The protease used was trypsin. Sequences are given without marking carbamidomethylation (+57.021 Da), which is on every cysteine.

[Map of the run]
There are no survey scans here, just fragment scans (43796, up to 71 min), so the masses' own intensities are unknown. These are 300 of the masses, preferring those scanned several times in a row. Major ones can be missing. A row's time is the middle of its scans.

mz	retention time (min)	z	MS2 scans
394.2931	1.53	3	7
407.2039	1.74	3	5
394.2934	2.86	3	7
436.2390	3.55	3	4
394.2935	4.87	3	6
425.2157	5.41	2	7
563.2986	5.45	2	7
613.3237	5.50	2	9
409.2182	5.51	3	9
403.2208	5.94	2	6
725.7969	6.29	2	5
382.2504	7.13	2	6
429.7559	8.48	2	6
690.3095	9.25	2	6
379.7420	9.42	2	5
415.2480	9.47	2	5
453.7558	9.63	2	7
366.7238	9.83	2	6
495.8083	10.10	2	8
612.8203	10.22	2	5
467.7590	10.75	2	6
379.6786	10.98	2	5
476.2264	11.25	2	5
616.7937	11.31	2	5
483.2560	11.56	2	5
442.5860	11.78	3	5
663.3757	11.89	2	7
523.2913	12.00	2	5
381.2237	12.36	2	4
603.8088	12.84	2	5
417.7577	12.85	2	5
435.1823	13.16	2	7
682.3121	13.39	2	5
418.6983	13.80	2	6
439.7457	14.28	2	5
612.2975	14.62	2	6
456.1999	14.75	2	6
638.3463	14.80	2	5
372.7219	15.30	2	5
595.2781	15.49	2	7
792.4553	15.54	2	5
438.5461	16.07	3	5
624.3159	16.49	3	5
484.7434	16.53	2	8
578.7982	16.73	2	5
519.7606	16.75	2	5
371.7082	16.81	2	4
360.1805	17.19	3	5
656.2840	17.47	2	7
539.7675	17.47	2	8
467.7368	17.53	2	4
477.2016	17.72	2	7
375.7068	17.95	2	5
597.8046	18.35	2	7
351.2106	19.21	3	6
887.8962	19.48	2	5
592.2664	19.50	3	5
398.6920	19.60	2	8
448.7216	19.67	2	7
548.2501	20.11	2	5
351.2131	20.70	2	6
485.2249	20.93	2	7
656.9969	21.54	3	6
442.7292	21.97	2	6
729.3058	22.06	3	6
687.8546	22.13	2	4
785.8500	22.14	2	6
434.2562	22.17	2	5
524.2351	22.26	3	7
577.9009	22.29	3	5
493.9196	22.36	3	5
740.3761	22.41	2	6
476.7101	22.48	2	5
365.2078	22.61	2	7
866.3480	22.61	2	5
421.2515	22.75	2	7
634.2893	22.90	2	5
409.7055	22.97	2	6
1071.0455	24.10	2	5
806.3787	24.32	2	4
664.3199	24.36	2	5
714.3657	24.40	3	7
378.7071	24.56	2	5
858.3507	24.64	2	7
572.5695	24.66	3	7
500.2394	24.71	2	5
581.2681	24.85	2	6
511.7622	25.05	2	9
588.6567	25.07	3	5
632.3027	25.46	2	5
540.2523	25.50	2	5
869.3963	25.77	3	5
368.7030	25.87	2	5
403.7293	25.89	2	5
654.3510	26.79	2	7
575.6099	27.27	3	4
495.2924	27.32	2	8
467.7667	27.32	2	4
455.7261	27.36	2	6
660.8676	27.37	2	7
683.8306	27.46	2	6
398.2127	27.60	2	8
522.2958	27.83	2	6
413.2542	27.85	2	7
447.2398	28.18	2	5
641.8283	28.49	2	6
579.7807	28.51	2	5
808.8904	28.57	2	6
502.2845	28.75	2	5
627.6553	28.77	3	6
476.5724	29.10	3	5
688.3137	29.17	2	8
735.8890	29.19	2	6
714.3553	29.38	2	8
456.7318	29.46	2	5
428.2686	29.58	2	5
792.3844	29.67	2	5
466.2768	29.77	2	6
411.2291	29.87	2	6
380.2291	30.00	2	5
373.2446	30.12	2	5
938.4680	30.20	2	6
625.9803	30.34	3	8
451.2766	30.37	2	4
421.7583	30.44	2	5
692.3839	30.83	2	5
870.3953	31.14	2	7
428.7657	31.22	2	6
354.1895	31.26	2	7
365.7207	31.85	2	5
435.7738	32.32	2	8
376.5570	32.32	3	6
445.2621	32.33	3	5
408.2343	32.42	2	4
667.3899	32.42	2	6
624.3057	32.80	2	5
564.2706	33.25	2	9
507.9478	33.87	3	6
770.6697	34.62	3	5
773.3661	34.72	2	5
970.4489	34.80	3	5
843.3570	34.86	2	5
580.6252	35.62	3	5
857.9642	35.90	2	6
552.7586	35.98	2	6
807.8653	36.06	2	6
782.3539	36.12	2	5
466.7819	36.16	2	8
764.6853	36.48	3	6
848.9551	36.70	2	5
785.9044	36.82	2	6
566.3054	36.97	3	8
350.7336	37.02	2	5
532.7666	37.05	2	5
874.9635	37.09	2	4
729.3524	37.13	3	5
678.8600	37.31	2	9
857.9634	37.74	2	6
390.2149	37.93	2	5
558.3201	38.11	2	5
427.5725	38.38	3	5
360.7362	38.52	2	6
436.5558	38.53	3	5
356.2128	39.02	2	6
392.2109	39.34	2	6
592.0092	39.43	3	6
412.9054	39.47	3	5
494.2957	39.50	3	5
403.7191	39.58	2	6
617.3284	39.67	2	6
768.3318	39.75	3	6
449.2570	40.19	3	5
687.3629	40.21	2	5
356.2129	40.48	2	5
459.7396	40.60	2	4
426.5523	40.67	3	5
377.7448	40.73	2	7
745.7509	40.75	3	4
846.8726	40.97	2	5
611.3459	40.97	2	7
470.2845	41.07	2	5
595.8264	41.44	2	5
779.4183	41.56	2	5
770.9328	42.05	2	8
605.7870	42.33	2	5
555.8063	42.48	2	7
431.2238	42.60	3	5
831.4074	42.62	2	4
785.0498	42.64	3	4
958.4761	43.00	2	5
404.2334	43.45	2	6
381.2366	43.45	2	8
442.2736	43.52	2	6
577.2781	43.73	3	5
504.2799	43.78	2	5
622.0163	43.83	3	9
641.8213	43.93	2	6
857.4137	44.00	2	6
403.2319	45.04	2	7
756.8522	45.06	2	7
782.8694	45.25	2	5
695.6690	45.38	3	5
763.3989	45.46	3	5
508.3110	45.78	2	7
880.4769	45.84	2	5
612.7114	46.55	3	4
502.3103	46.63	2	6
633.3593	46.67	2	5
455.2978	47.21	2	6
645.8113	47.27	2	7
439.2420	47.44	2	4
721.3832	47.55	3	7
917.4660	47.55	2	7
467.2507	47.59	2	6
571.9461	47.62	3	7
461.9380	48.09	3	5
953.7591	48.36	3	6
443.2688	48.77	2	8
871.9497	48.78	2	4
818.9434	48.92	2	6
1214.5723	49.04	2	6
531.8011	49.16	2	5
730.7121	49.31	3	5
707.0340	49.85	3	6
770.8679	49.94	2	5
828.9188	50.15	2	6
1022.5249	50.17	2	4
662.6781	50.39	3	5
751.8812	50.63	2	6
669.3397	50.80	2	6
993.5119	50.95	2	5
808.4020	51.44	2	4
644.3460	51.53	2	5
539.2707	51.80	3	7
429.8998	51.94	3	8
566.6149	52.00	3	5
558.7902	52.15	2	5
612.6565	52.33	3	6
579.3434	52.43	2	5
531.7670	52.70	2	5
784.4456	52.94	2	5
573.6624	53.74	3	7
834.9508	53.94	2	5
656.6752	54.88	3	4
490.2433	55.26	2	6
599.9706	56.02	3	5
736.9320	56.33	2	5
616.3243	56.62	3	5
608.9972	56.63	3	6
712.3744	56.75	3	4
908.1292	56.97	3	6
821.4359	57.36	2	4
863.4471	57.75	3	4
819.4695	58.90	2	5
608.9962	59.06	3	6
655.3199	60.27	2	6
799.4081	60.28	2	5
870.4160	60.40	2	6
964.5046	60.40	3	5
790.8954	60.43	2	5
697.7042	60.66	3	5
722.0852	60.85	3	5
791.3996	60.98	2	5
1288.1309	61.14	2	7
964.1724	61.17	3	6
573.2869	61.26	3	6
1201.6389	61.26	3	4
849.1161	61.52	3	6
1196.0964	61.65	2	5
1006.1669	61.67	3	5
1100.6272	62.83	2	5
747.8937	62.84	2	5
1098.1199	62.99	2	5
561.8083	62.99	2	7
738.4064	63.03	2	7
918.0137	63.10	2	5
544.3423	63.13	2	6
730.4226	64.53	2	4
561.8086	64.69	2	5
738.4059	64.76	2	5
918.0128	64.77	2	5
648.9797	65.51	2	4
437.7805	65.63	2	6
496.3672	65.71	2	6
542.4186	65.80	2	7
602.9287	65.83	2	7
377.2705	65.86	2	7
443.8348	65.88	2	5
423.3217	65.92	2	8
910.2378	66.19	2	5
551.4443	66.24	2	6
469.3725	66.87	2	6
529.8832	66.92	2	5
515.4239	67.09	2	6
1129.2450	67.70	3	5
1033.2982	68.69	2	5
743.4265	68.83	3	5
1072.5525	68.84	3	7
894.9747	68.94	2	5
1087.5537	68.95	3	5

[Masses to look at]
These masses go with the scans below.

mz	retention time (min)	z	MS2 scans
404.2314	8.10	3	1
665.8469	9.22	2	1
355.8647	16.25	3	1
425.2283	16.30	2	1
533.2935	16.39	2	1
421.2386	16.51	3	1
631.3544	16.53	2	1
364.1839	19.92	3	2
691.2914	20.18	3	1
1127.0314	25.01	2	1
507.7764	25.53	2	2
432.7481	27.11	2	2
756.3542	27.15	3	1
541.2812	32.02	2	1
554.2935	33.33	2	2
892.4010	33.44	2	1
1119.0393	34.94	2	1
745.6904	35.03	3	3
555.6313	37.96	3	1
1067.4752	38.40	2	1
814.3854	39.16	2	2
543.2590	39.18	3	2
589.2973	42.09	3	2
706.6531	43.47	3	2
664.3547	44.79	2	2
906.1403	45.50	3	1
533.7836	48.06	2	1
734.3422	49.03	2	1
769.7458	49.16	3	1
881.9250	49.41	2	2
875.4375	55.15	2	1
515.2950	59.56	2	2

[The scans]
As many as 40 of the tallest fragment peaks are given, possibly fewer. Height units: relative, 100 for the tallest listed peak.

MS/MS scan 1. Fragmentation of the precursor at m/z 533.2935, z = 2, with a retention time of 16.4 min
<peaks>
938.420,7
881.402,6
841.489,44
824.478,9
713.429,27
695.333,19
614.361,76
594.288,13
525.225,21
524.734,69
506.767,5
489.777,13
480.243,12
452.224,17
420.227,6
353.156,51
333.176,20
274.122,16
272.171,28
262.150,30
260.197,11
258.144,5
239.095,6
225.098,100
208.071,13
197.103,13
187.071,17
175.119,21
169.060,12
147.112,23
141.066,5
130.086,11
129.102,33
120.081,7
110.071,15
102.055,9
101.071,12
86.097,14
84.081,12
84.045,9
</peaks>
Candidates:
* SHQVPLASAR, secure
Assignments:
84.05	imm(Q-NH3)
86.10	imm(L/I)
101.07	imm(Q)
110.07	imm(H)
175.12	y_1+
197.10	a_2+
225.10	b_2+
353.16	b_3+
452.22	b_4+
489.78	y_9++
614.36	y_6+
713.43	y_7+
841.49	y_8+

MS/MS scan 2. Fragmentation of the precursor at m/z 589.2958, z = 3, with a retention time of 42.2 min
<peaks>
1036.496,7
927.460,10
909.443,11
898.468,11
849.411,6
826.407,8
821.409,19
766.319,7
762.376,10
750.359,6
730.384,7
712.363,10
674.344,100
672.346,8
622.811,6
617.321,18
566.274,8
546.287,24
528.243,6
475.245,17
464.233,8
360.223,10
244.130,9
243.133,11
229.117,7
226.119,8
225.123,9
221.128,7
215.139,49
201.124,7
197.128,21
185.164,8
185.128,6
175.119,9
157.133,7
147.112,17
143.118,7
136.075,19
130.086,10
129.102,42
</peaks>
Candidates:
* YIGADMDVPAGDIGVGGR via the M+3 peak, uncertain
Assignments:
136.08	imm(Y)
175.12	y_1+
712.36	y_8-H2O+
730.38	y_8+
766.32	b_7+
898.47	y_10+

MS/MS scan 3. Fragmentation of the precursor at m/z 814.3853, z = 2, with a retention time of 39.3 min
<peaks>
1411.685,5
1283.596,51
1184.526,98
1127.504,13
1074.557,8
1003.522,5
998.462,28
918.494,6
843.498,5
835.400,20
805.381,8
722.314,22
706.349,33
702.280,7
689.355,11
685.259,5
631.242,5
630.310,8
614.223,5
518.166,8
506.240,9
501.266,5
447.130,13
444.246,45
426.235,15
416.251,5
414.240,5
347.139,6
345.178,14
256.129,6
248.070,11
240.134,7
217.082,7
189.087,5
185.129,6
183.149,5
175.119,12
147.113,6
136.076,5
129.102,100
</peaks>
Candidates:
* SEKVGEYISEAMER, secure
Assignments:
136.08	imm(Y)
175.12	y_1+
189.09	a_2+
217.08	b_2+
345.18	b_3+
416.25	a_4+
426.24	b_4-H2O+
444.25	b_4+
501.27	b_5+
506.24	y_4+
630.31	b_6+
706.35	y_12++
722.31	y_6+
805.38	parent-H2O++
835.40	y_7+
998.46	y_8+
1127.50	y_9+
1184.53	y_10+
1283.60	y_11+
1411.69	y_12+

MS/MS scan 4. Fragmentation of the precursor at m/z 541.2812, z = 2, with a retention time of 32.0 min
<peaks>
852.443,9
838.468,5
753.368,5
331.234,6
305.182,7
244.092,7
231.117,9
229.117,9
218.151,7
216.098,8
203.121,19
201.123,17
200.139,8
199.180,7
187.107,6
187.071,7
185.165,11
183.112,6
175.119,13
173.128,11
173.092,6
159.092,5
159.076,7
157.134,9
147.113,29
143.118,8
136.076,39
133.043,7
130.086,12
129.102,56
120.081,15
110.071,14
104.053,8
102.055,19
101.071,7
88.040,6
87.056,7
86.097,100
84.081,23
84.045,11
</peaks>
Candidates:
* NEYTGVLTGK, uncertain
Assignments:
84.05	imm(E-H2O)
84.08	imm(K-NH3)
86.10	imm(L/I)
87.06	a_1+
102.06	imm(E)
129.10	y_1-H2O+
130.09	y_1-NH3+
136.08	imm(Y)
147.11	y_1+
187.11	y_2-NH3+
216.10	a_2+
244.09	b_2+
305.18	y_3+
838.47	y_8+

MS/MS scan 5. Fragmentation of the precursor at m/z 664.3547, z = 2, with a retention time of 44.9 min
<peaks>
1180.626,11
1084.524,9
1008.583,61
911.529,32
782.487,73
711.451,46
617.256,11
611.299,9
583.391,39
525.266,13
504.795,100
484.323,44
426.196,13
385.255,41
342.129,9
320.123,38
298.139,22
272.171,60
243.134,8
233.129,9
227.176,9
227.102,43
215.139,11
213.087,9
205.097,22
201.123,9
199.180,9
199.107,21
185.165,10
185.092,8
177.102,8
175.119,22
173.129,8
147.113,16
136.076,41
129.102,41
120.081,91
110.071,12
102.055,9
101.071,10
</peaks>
Candidates:
* FGDPEAQVVLPR, secure
Assignments:
101.07	imm(Q)
102.06	imm(E)
120.08	imm(F)
175.12	y_1+
177.10	a_2+
185.09	int. DP-CO
199.11	int. PE-CO
205.10	b_2+
213.09	int. DP
227.10	int. PE
272.17	y_2+
298.14	int. PEA
320.12	b_3+
342.13	int. DPE
385.26	y_3+
426.20	int. PEAQ
484.32	y_4+
504.80	y_9++
525.27	int. PEAQV
583.39	y_5+
617.26	b_6+
711.45	y_6+
782.49	y_7+
911.53	y_8+
1008.58	y_9+
1180.63	y_11+

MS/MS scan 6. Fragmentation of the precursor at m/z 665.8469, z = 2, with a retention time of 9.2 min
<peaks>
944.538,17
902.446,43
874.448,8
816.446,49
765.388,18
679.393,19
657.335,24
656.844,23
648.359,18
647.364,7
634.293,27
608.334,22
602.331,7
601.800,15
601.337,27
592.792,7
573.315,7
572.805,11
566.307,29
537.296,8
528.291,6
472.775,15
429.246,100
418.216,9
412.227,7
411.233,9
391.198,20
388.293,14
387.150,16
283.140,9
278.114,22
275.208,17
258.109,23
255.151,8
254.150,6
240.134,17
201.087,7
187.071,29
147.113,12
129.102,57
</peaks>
Candidates:
* DAAEKHLHPGGAK, secure
Assignments:
129.10	y_1-H2O+
147.11	y_1+
187.07	b_2+
201.09	int. AE
258.11	b_3+
283.14	int. PGGA
387.15	b_4+
429.25	y_5+
472.78	y_9++
528.29	y_10-H2O++
537.30	y_10++
566.31	y_6+
592.79	b_12++
608.33	y_12++
634.29	b_6-H2O+
656.84	parent-H2O++
657.34	parent-NH3++
679.39	y_7+
765.39	b_7+
816.45	y_8+
874.45	a_8+
902.45	b_8+
944.54	y_9+

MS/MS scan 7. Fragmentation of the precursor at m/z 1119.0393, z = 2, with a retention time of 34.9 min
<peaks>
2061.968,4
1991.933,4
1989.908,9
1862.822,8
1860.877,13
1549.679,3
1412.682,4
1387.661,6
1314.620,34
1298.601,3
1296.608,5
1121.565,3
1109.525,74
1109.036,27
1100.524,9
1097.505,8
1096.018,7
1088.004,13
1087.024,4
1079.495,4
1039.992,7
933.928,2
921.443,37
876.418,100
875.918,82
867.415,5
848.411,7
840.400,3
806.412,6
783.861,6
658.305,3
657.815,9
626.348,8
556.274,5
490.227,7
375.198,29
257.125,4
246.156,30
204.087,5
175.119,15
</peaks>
Candidates:
* AANLDAIHDTVHEMARDEAR via the M+2 peak, secure
Assignments:
175.12	y_1+
246.16	y_2+
257.13	b_3+
375.20	y_3+
490.23	y_4+
556.27	b_6+
657.82	y_11++
783.86	y_13++
806.41	b_8+
840.40	y_14++
848.41	y_7+
867.42	y_15-NH3++
875.92	y_15++
876.42	y_15++ M+1
921.44	b_9+
1109.04	parent-H2O++
1109.53	parent-NH3++
1121.57	b_11+
1296.61	y_11-H2O+
1314.62	y_11+
1387.66	b_13+
1549.68	y_13-NH3+
1860.88	b_17+
1989.91	b_18+

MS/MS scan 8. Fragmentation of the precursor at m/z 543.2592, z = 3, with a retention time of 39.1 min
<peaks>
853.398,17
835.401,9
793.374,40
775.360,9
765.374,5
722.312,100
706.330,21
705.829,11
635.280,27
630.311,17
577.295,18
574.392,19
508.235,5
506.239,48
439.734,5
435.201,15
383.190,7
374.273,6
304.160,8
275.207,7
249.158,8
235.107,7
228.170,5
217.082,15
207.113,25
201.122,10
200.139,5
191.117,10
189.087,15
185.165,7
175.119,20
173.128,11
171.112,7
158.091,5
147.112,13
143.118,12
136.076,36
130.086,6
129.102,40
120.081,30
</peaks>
The same neutral mass as scan 3, at another charge and at about the same time. Recurring here: scan 3's b_2+, b_6+, y_1+, y_4+, y_6+ and y_7+.
Candidates:
* SEKVGEYISEAMER, secure
Assignments:
136.08	imm(Y)
158.09	y_1-NH3+
173.13	int. IS-CO
175.12	y_1+
189.09	a_2+
201.12	int. IS
217.08	b_2+
228.17	int. KV
304.16	y_2+
435.20	y_3+
506.24	y_4+
630.31	b_6+
635.28	y_5+
722.31	y_6+
765.37	a_7+
775.36	b_7-H2O+
793.37	b_7+
835.40	y_7+

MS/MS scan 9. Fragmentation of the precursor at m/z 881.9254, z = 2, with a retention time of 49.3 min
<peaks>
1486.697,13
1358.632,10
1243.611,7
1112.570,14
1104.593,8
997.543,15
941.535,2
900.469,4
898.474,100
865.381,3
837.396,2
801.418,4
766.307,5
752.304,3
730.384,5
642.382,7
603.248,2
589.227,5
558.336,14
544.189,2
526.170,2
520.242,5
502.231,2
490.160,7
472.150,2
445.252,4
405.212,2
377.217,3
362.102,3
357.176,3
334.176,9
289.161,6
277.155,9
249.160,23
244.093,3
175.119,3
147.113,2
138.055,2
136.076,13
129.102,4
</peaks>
Candidates:
* YIGADMDVPAGDIGVGGR, secure
Assignments:
136.08	imm(Y)
175.12	y_1+
244.09	int. GAD
249.16	a_2+
277.16	b_2+
289.16	y_3+
334.18	b_3+
357.18	int. IGAD
362.10	int. DMD
377.22	a_4+
405.21	b_4+
445.25	y_5+
502.23	b_5-H2O+
520.24	b_5+
558.34	y_6+
730.38	y_8+
766.31	b_7+
801.42	y_9+
865.38	b_8+
898.47	y_10+
997.54	y_11+
1112.57	y_12+
1243.61	y_13+
1358.63	y_14+
1486.70	y_16+

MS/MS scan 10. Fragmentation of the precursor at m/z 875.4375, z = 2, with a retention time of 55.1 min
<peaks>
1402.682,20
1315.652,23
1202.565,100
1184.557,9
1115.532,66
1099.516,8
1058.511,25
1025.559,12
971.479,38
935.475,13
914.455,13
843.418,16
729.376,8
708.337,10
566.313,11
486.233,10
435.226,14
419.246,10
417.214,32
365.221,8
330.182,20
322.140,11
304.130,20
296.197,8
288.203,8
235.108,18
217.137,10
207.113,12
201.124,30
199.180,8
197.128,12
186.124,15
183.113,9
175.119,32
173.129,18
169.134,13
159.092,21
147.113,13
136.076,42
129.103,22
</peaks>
Candidates:
* ISFSLSGSGANYFMIR, secure
Assignments:
136.08	imm(Y)
173.13	a_2+
175.12	y_1+
183.11	b_2-H2O+
201.12	b_2+
207.11	int. SF-CO
235.11	int. SF
288.20	y_2+
304.13	int. SFS-H2O
322.14	int. SFS
330.18	b_3-H2O+
417.21	b_4-H2O+
419.25	y_3+
435.23	b_4+
566.31	y_4+
729.38	y_5+
843.42	y_6+
914.46	y_7+
971.48	y_8+
1058.51	y_9+
1115.53	y_10+
1184.56	b_12+
1202.57	y_11+
1315.65	y_12+
1402.68	y_13+

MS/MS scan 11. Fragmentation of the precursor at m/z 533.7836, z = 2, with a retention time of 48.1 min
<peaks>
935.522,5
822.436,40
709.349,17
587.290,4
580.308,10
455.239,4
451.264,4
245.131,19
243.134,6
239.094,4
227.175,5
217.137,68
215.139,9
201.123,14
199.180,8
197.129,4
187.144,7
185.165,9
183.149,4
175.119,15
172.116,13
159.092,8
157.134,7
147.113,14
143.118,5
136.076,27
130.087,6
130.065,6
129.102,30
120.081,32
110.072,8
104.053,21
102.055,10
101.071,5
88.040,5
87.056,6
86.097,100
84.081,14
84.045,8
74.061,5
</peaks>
Candidates:
* MILEEIYR, secure
Assignments:
84.05	imm(E-H2O)
86.10	imm(L/I)
102.06	imm(E)
104.05	imm(M)
136.08	imm(Y)
175.12	y_1+
199.18	int. IL-CO
215.14	int. LE-CO
217.14	a_2+
227.18	int. IL
243.13	int. LE
245.13	b_2+
451.26	y_3+
580.31	y_4+
709.35	y_5+
822.44	y_6+
935.52	y_7+

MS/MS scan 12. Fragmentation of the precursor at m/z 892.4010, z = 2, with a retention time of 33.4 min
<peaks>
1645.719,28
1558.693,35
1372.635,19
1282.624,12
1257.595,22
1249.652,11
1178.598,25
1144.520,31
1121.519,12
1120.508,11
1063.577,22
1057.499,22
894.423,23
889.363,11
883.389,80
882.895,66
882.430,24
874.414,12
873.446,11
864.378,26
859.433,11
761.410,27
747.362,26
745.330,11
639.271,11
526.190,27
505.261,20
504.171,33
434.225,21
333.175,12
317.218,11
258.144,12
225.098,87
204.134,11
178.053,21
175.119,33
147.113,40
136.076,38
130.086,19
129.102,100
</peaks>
Candidates:
* HSGEDLSYFNQATGEK via the M+1 peak, secure
Assignments:
129.10	y_1-H2O+
130.09	y_1-NH3+
136.08	imm(Y)
147.11	y_1+
225.10	b_2+
258.14	y_2-H2O+
333.18	y_3+
434.23	y_4+
505.26	y_5+
526.19	b_5+
639.27	b_6+
745.33	b_14-H2O++
747.36	y_7+
882.90	parent-H2O++
883.39	parent-NH3++
889.36	b_8+
894.42	y_8+
1057.50	y_9+
1144.52	y_10+
1257.60	y_11+
1372.64	y_12+
1558.69	y_14+
1645.72	y_15+

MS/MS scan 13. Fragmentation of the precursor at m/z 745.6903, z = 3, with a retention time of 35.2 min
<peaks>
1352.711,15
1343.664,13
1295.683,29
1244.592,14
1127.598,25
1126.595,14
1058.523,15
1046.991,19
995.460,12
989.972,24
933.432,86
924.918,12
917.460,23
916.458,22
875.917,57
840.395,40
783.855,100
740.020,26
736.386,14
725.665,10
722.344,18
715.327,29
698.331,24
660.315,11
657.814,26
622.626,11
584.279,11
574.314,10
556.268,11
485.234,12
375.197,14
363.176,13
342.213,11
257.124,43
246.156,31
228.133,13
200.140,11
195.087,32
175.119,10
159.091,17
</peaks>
Candidates:
* AANLDAIHDTVHEMARDEAR, secure
Assignments:
175.12	y_1+
200.14	int. NL-CO
228.13	int. NL
246.16	y_2+
257.12	b_3+
375.20	y_3+
485.23	b_5+
556.27	b_6+
657.81	y_11++
660.32	y_17+++
698.33	y_18+++
715.33	y_12++
740.02	parent-NH3+++
783.86	y_13++
840.40	y_14++
875.92	y_15++
924.92	y_16-NH3++
933.43	y_16++
989.97	y_17++
995.46	b_18++
1046.99	y_18++

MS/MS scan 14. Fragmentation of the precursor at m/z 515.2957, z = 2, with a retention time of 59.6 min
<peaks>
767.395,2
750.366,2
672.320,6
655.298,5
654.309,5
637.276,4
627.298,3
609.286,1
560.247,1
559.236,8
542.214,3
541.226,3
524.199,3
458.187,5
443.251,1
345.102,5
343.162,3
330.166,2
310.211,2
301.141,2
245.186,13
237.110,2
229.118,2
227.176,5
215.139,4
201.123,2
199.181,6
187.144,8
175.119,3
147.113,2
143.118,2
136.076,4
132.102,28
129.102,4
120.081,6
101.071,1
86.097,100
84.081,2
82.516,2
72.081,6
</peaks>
Candidates:
* TLDNDILLI, secure
Assignments:
86.10	imm(L/I)
132.10	y_1+
187.14	a_2+
201.12	int. LD-CO
215.14	b_2+
227.18	y_2-H2O+
229.12	int. LD
245.19	y_2+
330.17	b_3+
343.16	int. LDN
345.10	int. DND
458.19	int. LDND
541.23	b_5-H2O+
542.21	b_5-NH3+
559.24	b_5+
654.31	b_6-H2O+
655.30	b_6-NH3+
672.32	b_6+
767.40	b_7-H2O+

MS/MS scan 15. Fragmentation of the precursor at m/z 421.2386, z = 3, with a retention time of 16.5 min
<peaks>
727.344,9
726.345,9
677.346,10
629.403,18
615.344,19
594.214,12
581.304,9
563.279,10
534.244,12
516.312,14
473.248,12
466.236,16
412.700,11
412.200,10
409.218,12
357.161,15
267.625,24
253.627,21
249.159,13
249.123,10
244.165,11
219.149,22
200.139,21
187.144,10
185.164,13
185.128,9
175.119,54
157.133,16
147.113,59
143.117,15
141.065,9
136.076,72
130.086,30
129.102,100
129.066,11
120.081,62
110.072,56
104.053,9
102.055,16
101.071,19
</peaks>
Candidates:
* HTASHVLAQAVK, secure
Assignments:
101.07	imm(Q)
110.07	imm(H)
129.10	y_1-H2O+
130.09	y_1-NH3+
147.11	y_1+
267.63	b_5++
409.22	b_8++
473.25	b_9++
516.31	y_5+
534.24	b_5+
629.40	y_6+

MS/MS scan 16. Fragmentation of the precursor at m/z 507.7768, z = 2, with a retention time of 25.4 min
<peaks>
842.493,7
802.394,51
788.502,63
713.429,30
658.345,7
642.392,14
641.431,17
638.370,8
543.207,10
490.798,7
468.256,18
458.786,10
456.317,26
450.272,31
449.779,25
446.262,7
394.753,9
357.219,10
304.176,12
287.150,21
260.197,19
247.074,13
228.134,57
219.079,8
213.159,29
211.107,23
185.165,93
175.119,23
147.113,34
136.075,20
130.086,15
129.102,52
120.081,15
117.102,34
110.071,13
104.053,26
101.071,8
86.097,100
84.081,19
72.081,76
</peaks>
Candidates:
* IVSGPDADIK, secure
Assignments:
72.08	imm(V)
84.08	imm(K-NH3)
86.10	imm(L/I)
129.10	y_1-H2O+
130.09	y_1-NH3+
147.11	y_1+
185.17	a_2+
213.16	b_2+
260.20	y_2+
446.26	y_4+
658.35	y_6+
802.39	y_8+

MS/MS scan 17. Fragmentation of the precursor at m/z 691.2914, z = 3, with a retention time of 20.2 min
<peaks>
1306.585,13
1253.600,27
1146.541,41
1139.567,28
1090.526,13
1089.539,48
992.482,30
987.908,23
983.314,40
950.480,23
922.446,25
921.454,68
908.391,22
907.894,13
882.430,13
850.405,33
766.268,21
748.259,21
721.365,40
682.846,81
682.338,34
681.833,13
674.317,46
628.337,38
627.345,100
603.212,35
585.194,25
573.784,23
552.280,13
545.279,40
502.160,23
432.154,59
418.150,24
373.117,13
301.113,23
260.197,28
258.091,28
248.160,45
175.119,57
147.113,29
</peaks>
Candidates:
* PCDETYCGPAAESEKETK, secure
Assignments:
147.11	y_1+
248.16	y_2+
258.09	b_2+
373.12	b_3+
502.16	b_4+
545.28	y_10++
573.78	y_11++
585.19	b_5-H2O+
603.21	b_5+
721.37	y_6+
748.26	b_6-H2O+
766.27	b_6+
850.41	y_7+
907.89	y_16++
908.39	y_16++ M+1
921.45	y_8+
983.31	b_8+
987.91	y_17++
992.48	y_9+
1089.54	y_10+
1306.59	y_12+

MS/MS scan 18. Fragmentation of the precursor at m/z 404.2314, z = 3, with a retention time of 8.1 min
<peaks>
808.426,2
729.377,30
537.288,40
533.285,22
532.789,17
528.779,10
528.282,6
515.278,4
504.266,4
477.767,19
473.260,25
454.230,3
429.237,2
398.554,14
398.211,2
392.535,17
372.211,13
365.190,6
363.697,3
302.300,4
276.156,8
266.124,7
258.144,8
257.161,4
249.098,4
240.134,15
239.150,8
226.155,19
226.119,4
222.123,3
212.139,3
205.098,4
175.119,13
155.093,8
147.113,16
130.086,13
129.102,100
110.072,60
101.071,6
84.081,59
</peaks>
Candidates:
* KQPKPQVEEK, secure
Assignments:
84.08	imm(K-NH3)
101.07	imm(Q)
129.10	y_1-H2O+
130.09	y_1-NH3+
147.11	y_1+
239.15	b_2-H2O+
240.13	b_2-NH3+
257.16	b_2+
258.14	y_2-H2O+
276.16	y_2+
365.19	y_6++
398.55	parent-NH3+++
429.24	y_7++
454.23	int. PQVE
477.77	y_8++
504.27	y_4+
532.79	b_9++
533.29	y_9-NH3++
729.38	y_6+

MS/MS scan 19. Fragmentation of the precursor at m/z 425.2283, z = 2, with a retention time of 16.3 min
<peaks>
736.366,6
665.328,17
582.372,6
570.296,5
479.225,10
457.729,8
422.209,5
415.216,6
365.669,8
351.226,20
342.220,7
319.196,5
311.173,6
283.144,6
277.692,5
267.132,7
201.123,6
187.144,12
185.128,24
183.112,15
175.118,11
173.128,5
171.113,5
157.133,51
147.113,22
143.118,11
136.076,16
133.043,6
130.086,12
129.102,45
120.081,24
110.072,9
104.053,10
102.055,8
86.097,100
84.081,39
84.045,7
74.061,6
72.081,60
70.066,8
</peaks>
Candidates:
* LASVCATK, secure
Assignments:
72.08	imm(V)
74.06	imm(T)
84.08	imm(K-NH3)
86.10	imm(L/I)
129.10	y_1-H2O+
130.09	y_1-NH3+
133.04	imm(C(cam))
147.11	y_1+
157.13	a_2+
185.13	b_2+
319.20	y_3+
479.23	y_4+
665.33	y_6+
736.37	y_7+

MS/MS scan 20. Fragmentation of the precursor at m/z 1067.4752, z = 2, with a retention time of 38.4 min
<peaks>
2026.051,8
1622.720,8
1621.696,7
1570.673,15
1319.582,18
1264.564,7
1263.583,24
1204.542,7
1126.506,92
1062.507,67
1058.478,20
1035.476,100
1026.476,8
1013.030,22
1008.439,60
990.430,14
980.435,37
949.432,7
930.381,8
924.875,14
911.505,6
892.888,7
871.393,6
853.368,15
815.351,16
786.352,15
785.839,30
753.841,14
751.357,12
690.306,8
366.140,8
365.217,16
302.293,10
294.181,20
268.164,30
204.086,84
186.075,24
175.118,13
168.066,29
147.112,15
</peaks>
Candidates:
* ATLYDGSYHPVDSSEM(ox)AFK, secure
Assignments:
147.11	y_1+
268.16	b_3-H2O+
294.18	y_2+
365.22	y_3+
690.31	b_7-H2O+
751.36	y_7-CH4SO+
753.84	y_14-CH4SO++
785.84	y_14++
815.35	y_7+
853.37	b_8-H2O+
871.39	b_8+
892.89	y_16-CH4SO++
924.88	y_16++
930.38	y_8+
990.43	b_9-H2O+
1008.44	b_9+
1035.48	parent-CH4SO++
1058.48	parent-H2O++
1062.51	y_10-CH4SO+
1126.51	y_10+
1204.54	b_11+
1263.58	y_11+
1319.58	b_12+
1570.67	y_14+
1621.70	y_15-CH4SO+
1622.72	b_15+

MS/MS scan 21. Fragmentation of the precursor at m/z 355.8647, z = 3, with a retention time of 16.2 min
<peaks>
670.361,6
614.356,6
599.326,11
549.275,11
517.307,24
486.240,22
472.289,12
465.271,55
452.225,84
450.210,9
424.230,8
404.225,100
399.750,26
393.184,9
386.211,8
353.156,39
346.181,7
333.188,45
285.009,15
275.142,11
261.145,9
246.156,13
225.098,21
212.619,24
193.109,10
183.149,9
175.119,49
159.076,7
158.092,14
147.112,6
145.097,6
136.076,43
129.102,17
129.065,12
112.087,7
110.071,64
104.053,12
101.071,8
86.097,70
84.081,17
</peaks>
The same neutral mass as scan 1, at another charge and at about the same time. Shared peaks include scan 1's b_2+, b_3+, b_4+, y_1+ and y_6+.
Candidates:
* SHQVPLASAR, secure
Assignments:
86.10	imm(L/I)
101.07	imm(Q)
110.07	imm(H)
112.09	imm(R-NH3)
158.09	y_1-NH3+
159.08	int. AS
175.12	y_1+
225.10	b_2+
246.16	y_2+
275.14	b_5++
333.19	y_3+
353.16	b_3+
386.21	y_4-H2O+
404.23	y_4+
424.23	a_4+
452.23	b_4+
517.31	y_5+
549.28	b_5+
614.36	y_6+

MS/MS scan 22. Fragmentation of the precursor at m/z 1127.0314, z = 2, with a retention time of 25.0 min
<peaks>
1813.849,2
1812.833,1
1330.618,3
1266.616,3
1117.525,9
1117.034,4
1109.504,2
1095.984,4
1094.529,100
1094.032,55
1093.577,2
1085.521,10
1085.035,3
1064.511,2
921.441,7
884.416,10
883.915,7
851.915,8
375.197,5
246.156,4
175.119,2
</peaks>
Candidates:
* AANLDAIHDTVHEM(ox)ARDEAR via the M+2 peak, probable
Assignments:
175.12	y_1+
246.16	y_2+
375.20	y_3+
851.92	y_15-CH4SO++
883.92	y_15++
884.42	y_15++ M+1
921.44	b_9+
1094.03	parent-CH4SO++
1094.53	parent-CH4SO++ M+1
1117.53	parent-NH3++
1266.62	y_11-CH4SO+
1330.62	y_11+

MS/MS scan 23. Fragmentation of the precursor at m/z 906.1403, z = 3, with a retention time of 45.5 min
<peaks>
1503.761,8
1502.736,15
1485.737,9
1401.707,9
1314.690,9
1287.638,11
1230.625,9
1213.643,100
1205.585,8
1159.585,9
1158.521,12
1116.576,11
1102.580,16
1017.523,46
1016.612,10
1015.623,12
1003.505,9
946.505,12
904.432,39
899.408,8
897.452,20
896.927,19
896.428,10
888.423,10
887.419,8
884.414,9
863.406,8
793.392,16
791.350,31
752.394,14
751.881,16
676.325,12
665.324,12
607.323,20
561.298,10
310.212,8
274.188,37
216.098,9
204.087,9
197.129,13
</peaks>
Candidates:
* AAYSSGKPALGVGAGNTPVIIDDTADVR via the M+1 peak, secure
Assignments:
197.13	int. PV
216.10	int. NT
274.19	y_2+
310.21	int. PVI
561.30	y_5+
607.32	y_11++
665.32	b_7+
676.33	y_6+
751.88	b_17++
791.35	y_7+
887.42	y_8-NH3+
888.42	y_8-NH3+ M+1
904.43	y_8+
946.51	b_10+
1003.51	b_11+
1017.52	y_9+
1102.58	b_12+
1116.58	y_10+
1213.64	y_11+
1230.63	b_14+
1314.69	y_12+
1401.71	b_16+
1485.74	y_14+
1502.74	b_17+

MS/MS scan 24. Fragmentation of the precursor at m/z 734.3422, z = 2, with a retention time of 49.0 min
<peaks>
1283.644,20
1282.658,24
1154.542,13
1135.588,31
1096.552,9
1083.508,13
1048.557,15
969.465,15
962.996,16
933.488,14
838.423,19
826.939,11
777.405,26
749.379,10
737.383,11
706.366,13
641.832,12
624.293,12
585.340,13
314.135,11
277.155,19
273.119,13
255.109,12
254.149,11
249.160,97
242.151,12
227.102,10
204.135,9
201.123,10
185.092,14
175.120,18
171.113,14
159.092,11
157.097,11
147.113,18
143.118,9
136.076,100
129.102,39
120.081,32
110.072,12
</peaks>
Candidates:
* SPEANMTLGNFMR, secure
Assignments:
120.08	imm(F)
157.10	a_2+
175.12	y_1+
185.09	b_2+
314.14	b_3+
624.29	y_5+
737.38	y_6+
838.42	y_7+
969.47	y_8+
1083.51	y_9+
1154.54	y_10+

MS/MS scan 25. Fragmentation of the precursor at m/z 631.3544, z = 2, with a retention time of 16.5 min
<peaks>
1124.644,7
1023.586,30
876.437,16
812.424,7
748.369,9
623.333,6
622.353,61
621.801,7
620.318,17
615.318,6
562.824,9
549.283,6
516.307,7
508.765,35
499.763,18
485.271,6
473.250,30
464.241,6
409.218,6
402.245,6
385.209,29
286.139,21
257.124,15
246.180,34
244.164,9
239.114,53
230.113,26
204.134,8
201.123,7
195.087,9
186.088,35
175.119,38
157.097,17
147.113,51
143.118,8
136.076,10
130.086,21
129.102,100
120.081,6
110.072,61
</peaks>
The same neutral mass as scan 15, at another charge and at about the same time. Recurring here: scan 15's b_8++, b_9++, y_1+ and y_5+.
Candidates:
* HTASHVLAQAVK, secure
Assignments:
110.07	imm(H)
129.10	y_1-H2O+
130.09	y_1-NH3+
147.11	y_1+
239.11	b_2+
246.18	y_2+
409.22	b_8++
464.24	b_9-H2O++
473.25	b_9++
499.76	b_10-H2O++
508.77	b_10++
516.31	y_5+
562.82	y_11++
622.35	parent-H2O++
1023.59	y_10+
1124.64	y_11+

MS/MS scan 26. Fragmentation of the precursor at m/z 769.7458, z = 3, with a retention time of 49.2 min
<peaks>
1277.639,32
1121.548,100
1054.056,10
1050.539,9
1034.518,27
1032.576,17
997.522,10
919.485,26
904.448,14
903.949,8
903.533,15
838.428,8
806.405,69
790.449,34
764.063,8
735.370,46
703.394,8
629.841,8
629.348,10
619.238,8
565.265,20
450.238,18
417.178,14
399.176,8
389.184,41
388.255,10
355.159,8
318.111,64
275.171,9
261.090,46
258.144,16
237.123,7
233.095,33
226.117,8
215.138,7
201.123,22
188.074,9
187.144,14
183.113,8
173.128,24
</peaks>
Candidates:
* VTIDDKKYSPQEISAMILQK, secure
Assignments:
173.13	a_2+
183.11	b_2-H2O+
201.12	b_2+
258.14	y_2-NH3+
275.17	y_2+
355.16	int. PQE
388.26	y_3+
629.35	y_11++
764.06	parent-NH3+++
790.45	y_7+
838.43	b_15++
903.53	y_8+
903.95	b_16++
904.45	b_16++ M+1
997.52	y_17++
1032.58	y_9+
1050.54	b_9+
1054.06	y_18++

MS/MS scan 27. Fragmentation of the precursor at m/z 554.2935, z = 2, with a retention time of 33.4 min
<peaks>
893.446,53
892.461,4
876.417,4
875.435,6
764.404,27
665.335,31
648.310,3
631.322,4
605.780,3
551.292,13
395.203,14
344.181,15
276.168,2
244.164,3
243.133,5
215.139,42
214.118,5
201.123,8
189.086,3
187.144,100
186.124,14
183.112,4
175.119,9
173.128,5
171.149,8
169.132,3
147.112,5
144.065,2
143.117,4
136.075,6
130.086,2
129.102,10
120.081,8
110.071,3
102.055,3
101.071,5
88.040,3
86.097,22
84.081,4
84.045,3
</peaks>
Candidates:
* TLEVNGVGYR, secure
Assignments:
84.05	imm(E-H2O)
86.10	imm(L/I)
102.06	imm(E)
136.08	imm(Y)
175.12	y_1+
186.12	int. VN-CO
187.14	a_2+
214.12	int. VN
215.14	b_2+
243.13	int. LE
344.18	b_3+
395.20	y_3+
551.29	y_5+
648.31	y_6-NH3+
665.34	y_6+
764.40	y_7+
875.44	y_8-H2O+
876.42	y_8-NH3+
893.45	y_8+

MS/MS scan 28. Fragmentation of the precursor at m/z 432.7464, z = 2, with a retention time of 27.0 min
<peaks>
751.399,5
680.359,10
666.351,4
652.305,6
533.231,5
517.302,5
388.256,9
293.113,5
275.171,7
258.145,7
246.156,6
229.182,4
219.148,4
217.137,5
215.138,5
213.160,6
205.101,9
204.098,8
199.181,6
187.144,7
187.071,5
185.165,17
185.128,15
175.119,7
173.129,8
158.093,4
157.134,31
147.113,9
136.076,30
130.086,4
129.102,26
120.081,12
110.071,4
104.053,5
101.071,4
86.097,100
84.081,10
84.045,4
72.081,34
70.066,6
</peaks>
Candidates: unknown

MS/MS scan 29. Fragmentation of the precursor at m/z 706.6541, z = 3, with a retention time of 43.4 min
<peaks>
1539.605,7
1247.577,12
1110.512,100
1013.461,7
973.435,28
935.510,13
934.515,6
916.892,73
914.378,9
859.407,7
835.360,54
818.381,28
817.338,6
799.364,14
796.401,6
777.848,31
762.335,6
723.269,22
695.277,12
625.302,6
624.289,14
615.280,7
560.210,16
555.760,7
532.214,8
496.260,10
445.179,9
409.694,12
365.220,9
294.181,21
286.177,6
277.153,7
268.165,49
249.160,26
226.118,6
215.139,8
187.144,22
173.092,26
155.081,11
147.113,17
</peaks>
Against scan 20, the neutral mass is about 16.00 Da lighter. Shared peaks include that scan's y_1+, y_2+ and y_3+. Moved by the same mass, divided by the ion's charge: scan 20's y_7+ to 799.36, y_10+ to 1110.51, y_11+ to 1247.58, y_14++ to 777.85, y_16++ to 916.89.
Candidates:
* ATLYDGSYHPVDSSEMAFK, secure
Assignments:
147.11	y_1+
155.08	b_2-H2O+
173.09	b_2+
187.14	int. TL-CO
215.14	int. TL
268.17	b_3-H2O+
277.15	y_2-NH3+
286.18	b_3+
294.18	y_2+
365.22	y_3+
445.18	int. GSYH
496.26	y_4+
555.76	y_10++
615.28	y_11-H2O++
624.29	y_11++
625.30	y_5+
777.85	y_14++
799.36	y_7+
835.36	y_15++
916.89	y_16++
973.44	y_17++
1013.46	y_9+
1110.51	y_10+
1247.58	y_11+

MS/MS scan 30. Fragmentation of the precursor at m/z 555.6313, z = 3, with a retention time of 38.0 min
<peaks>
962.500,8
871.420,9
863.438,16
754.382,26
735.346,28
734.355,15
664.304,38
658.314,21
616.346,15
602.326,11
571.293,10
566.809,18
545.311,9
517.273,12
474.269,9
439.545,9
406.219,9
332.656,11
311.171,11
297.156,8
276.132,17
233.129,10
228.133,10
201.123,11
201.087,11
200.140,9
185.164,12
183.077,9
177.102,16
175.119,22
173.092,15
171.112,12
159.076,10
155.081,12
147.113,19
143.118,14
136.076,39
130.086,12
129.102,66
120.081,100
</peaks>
Candidates:
* GTFQVVAVKAPGYGDR, secure
Assignments:
120.08	imm(F)
136.08	imm(Y)
143.12	int. VA-CO
155.08	int. PG
159.08	b_2+
171.11	int. VA
175.12	y_1+
200.14	int. KA
228.13	int. QV
276.13	int. FQ
332.66	y_6++
474.27	int. FQVV
517.27	y_10++
566.81	y_11++
616.35	y_12++
664.30	y_6+
735.35	y_7+
863.44	y_8+
962.50	y_9+

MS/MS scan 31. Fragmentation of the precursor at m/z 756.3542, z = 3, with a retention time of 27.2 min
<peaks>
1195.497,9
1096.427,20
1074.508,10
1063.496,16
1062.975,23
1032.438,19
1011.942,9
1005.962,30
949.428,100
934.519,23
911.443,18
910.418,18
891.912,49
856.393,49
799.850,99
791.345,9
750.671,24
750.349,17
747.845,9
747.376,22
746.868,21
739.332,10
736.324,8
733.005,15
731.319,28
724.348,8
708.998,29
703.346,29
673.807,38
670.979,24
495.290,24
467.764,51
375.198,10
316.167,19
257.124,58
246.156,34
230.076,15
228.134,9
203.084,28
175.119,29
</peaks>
Relative to scan 13, the neutral mass is about 31.99 Da heavier. Recurring here: scan 13's b_3+, y_1+, y_2+ and y_3+. Moved by the same mass, divided by the ion's charge: that scan's y_11++ to 673.81, y_12++ to 731.32, y_13++ to 799.85, y_14++ to 856.39, y_15++ to 891.91.
Candidates:
* AANLDAIHDTVH(ox)EM(ox)ARDEAR, favoured
Assignments:
175.12	y_1+
228.13	int. NL
246.16	y_2+
257.12	b_3+
375.20	y_3+
670.98	y_17+++
673.81	y_11++
709.00	y_18+++
731.32	y_12++
750.35	parent-H2O+++
750.67	parent-NH3+++
791.35	y_13-NH3++
799.85	y_13++
856.39	y_14++
891.91	y_15++
949.43	y_16++
1005.96	y_17++

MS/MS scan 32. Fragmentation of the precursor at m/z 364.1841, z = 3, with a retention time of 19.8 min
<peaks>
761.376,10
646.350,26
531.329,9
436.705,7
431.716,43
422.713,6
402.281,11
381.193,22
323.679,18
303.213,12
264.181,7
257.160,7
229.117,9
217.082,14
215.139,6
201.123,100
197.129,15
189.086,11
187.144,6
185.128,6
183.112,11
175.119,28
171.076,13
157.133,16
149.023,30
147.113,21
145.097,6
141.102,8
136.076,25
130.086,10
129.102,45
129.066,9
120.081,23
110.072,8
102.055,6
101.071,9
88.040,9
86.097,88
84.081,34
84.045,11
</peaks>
Candidates:
* DLTDDEVKR, secure
Assignments:
84.05	imm(E-H2O)
84.08	imm(K-NH3)
86.10	imm(L/I)
88.04	a_1+
102.06	imm(E)
175.12	y_1+
187.14	int. LT-CO
189.09	int. TD-CO
197.13	int. LT-H2O
201.12	a_2+
215.14	int. LT
217.08	int. TD
229.12	b_2+
257.16	y_4-H2O++
303.21	y_2+
323.68	y_5++
381.19	y_6++
402.28	y_3+
422.71	y_7-H2O++
431.72	y_7++
531.33	y_4+
646.35	y_5+
761.38	y_6+

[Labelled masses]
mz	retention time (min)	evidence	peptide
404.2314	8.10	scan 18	KQPKPQVEEK
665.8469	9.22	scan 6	DAAEKHLHPGGAK
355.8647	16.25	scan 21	SHQVPLASAR
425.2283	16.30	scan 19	LASVCATK
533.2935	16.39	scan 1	SHQVPLASAR
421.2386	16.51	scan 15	HTASHVLAQAVK
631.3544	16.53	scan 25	HTASHVLAQAVK
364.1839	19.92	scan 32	DLTDDEVKR
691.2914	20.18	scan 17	PCDETYCGPAAESEKETK
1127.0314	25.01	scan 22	AANLDAIHDTVHEM(ox)ARDEAR via the M+2 peak
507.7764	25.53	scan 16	IVSGPDADIK
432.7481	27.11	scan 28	no label
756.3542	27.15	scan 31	AANLDAIHDTVH(ox)EM(ox)ARDEAR (uncertain)
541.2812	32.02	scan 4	NEYTGVLTGK (only a guess)
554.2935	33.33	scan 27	TLEVNGVGYR
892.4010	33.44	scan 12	HSGEDLSYFNQATGEK via the M+1 peak
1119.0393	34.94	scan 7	AANLDAIHDTVHEMARDEAR via the M+2 peak
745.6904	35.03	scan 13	AANLDAIHDTVHEMARDEAR
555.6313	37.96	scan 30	GTFQVVAVKAPGYGDR
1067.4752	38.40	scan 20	ATLYDGSYHPVDSSEM(ox)AFK
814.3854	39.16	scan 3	SEKVGEYISEAMER
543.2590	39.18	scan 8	SEKVGEYISEAMER
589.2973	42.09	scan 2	YIGADMDVPAGDIGVGGR via the M+3 peak (only a guess)
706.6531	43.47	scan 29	ATLYDGSYHPVDSSEMAFK
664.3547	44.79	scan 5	FGDPEAQVVLPR
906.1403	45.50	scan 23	AAYSSGKPALGVGAGNTPVIIDDTADVR via the M+1 peak
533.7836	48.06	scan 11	MILEEIYR
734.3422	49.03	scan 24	SPEANMTLGNFMR
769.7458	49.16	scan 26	VTIDDKKYSPQEISAMILQK
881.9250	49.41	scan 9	YIGADMDVPAGDIGVGGR
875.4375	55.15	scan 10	ISFSLSGSGANYFMIR
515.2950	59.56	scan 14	TLDNDILLI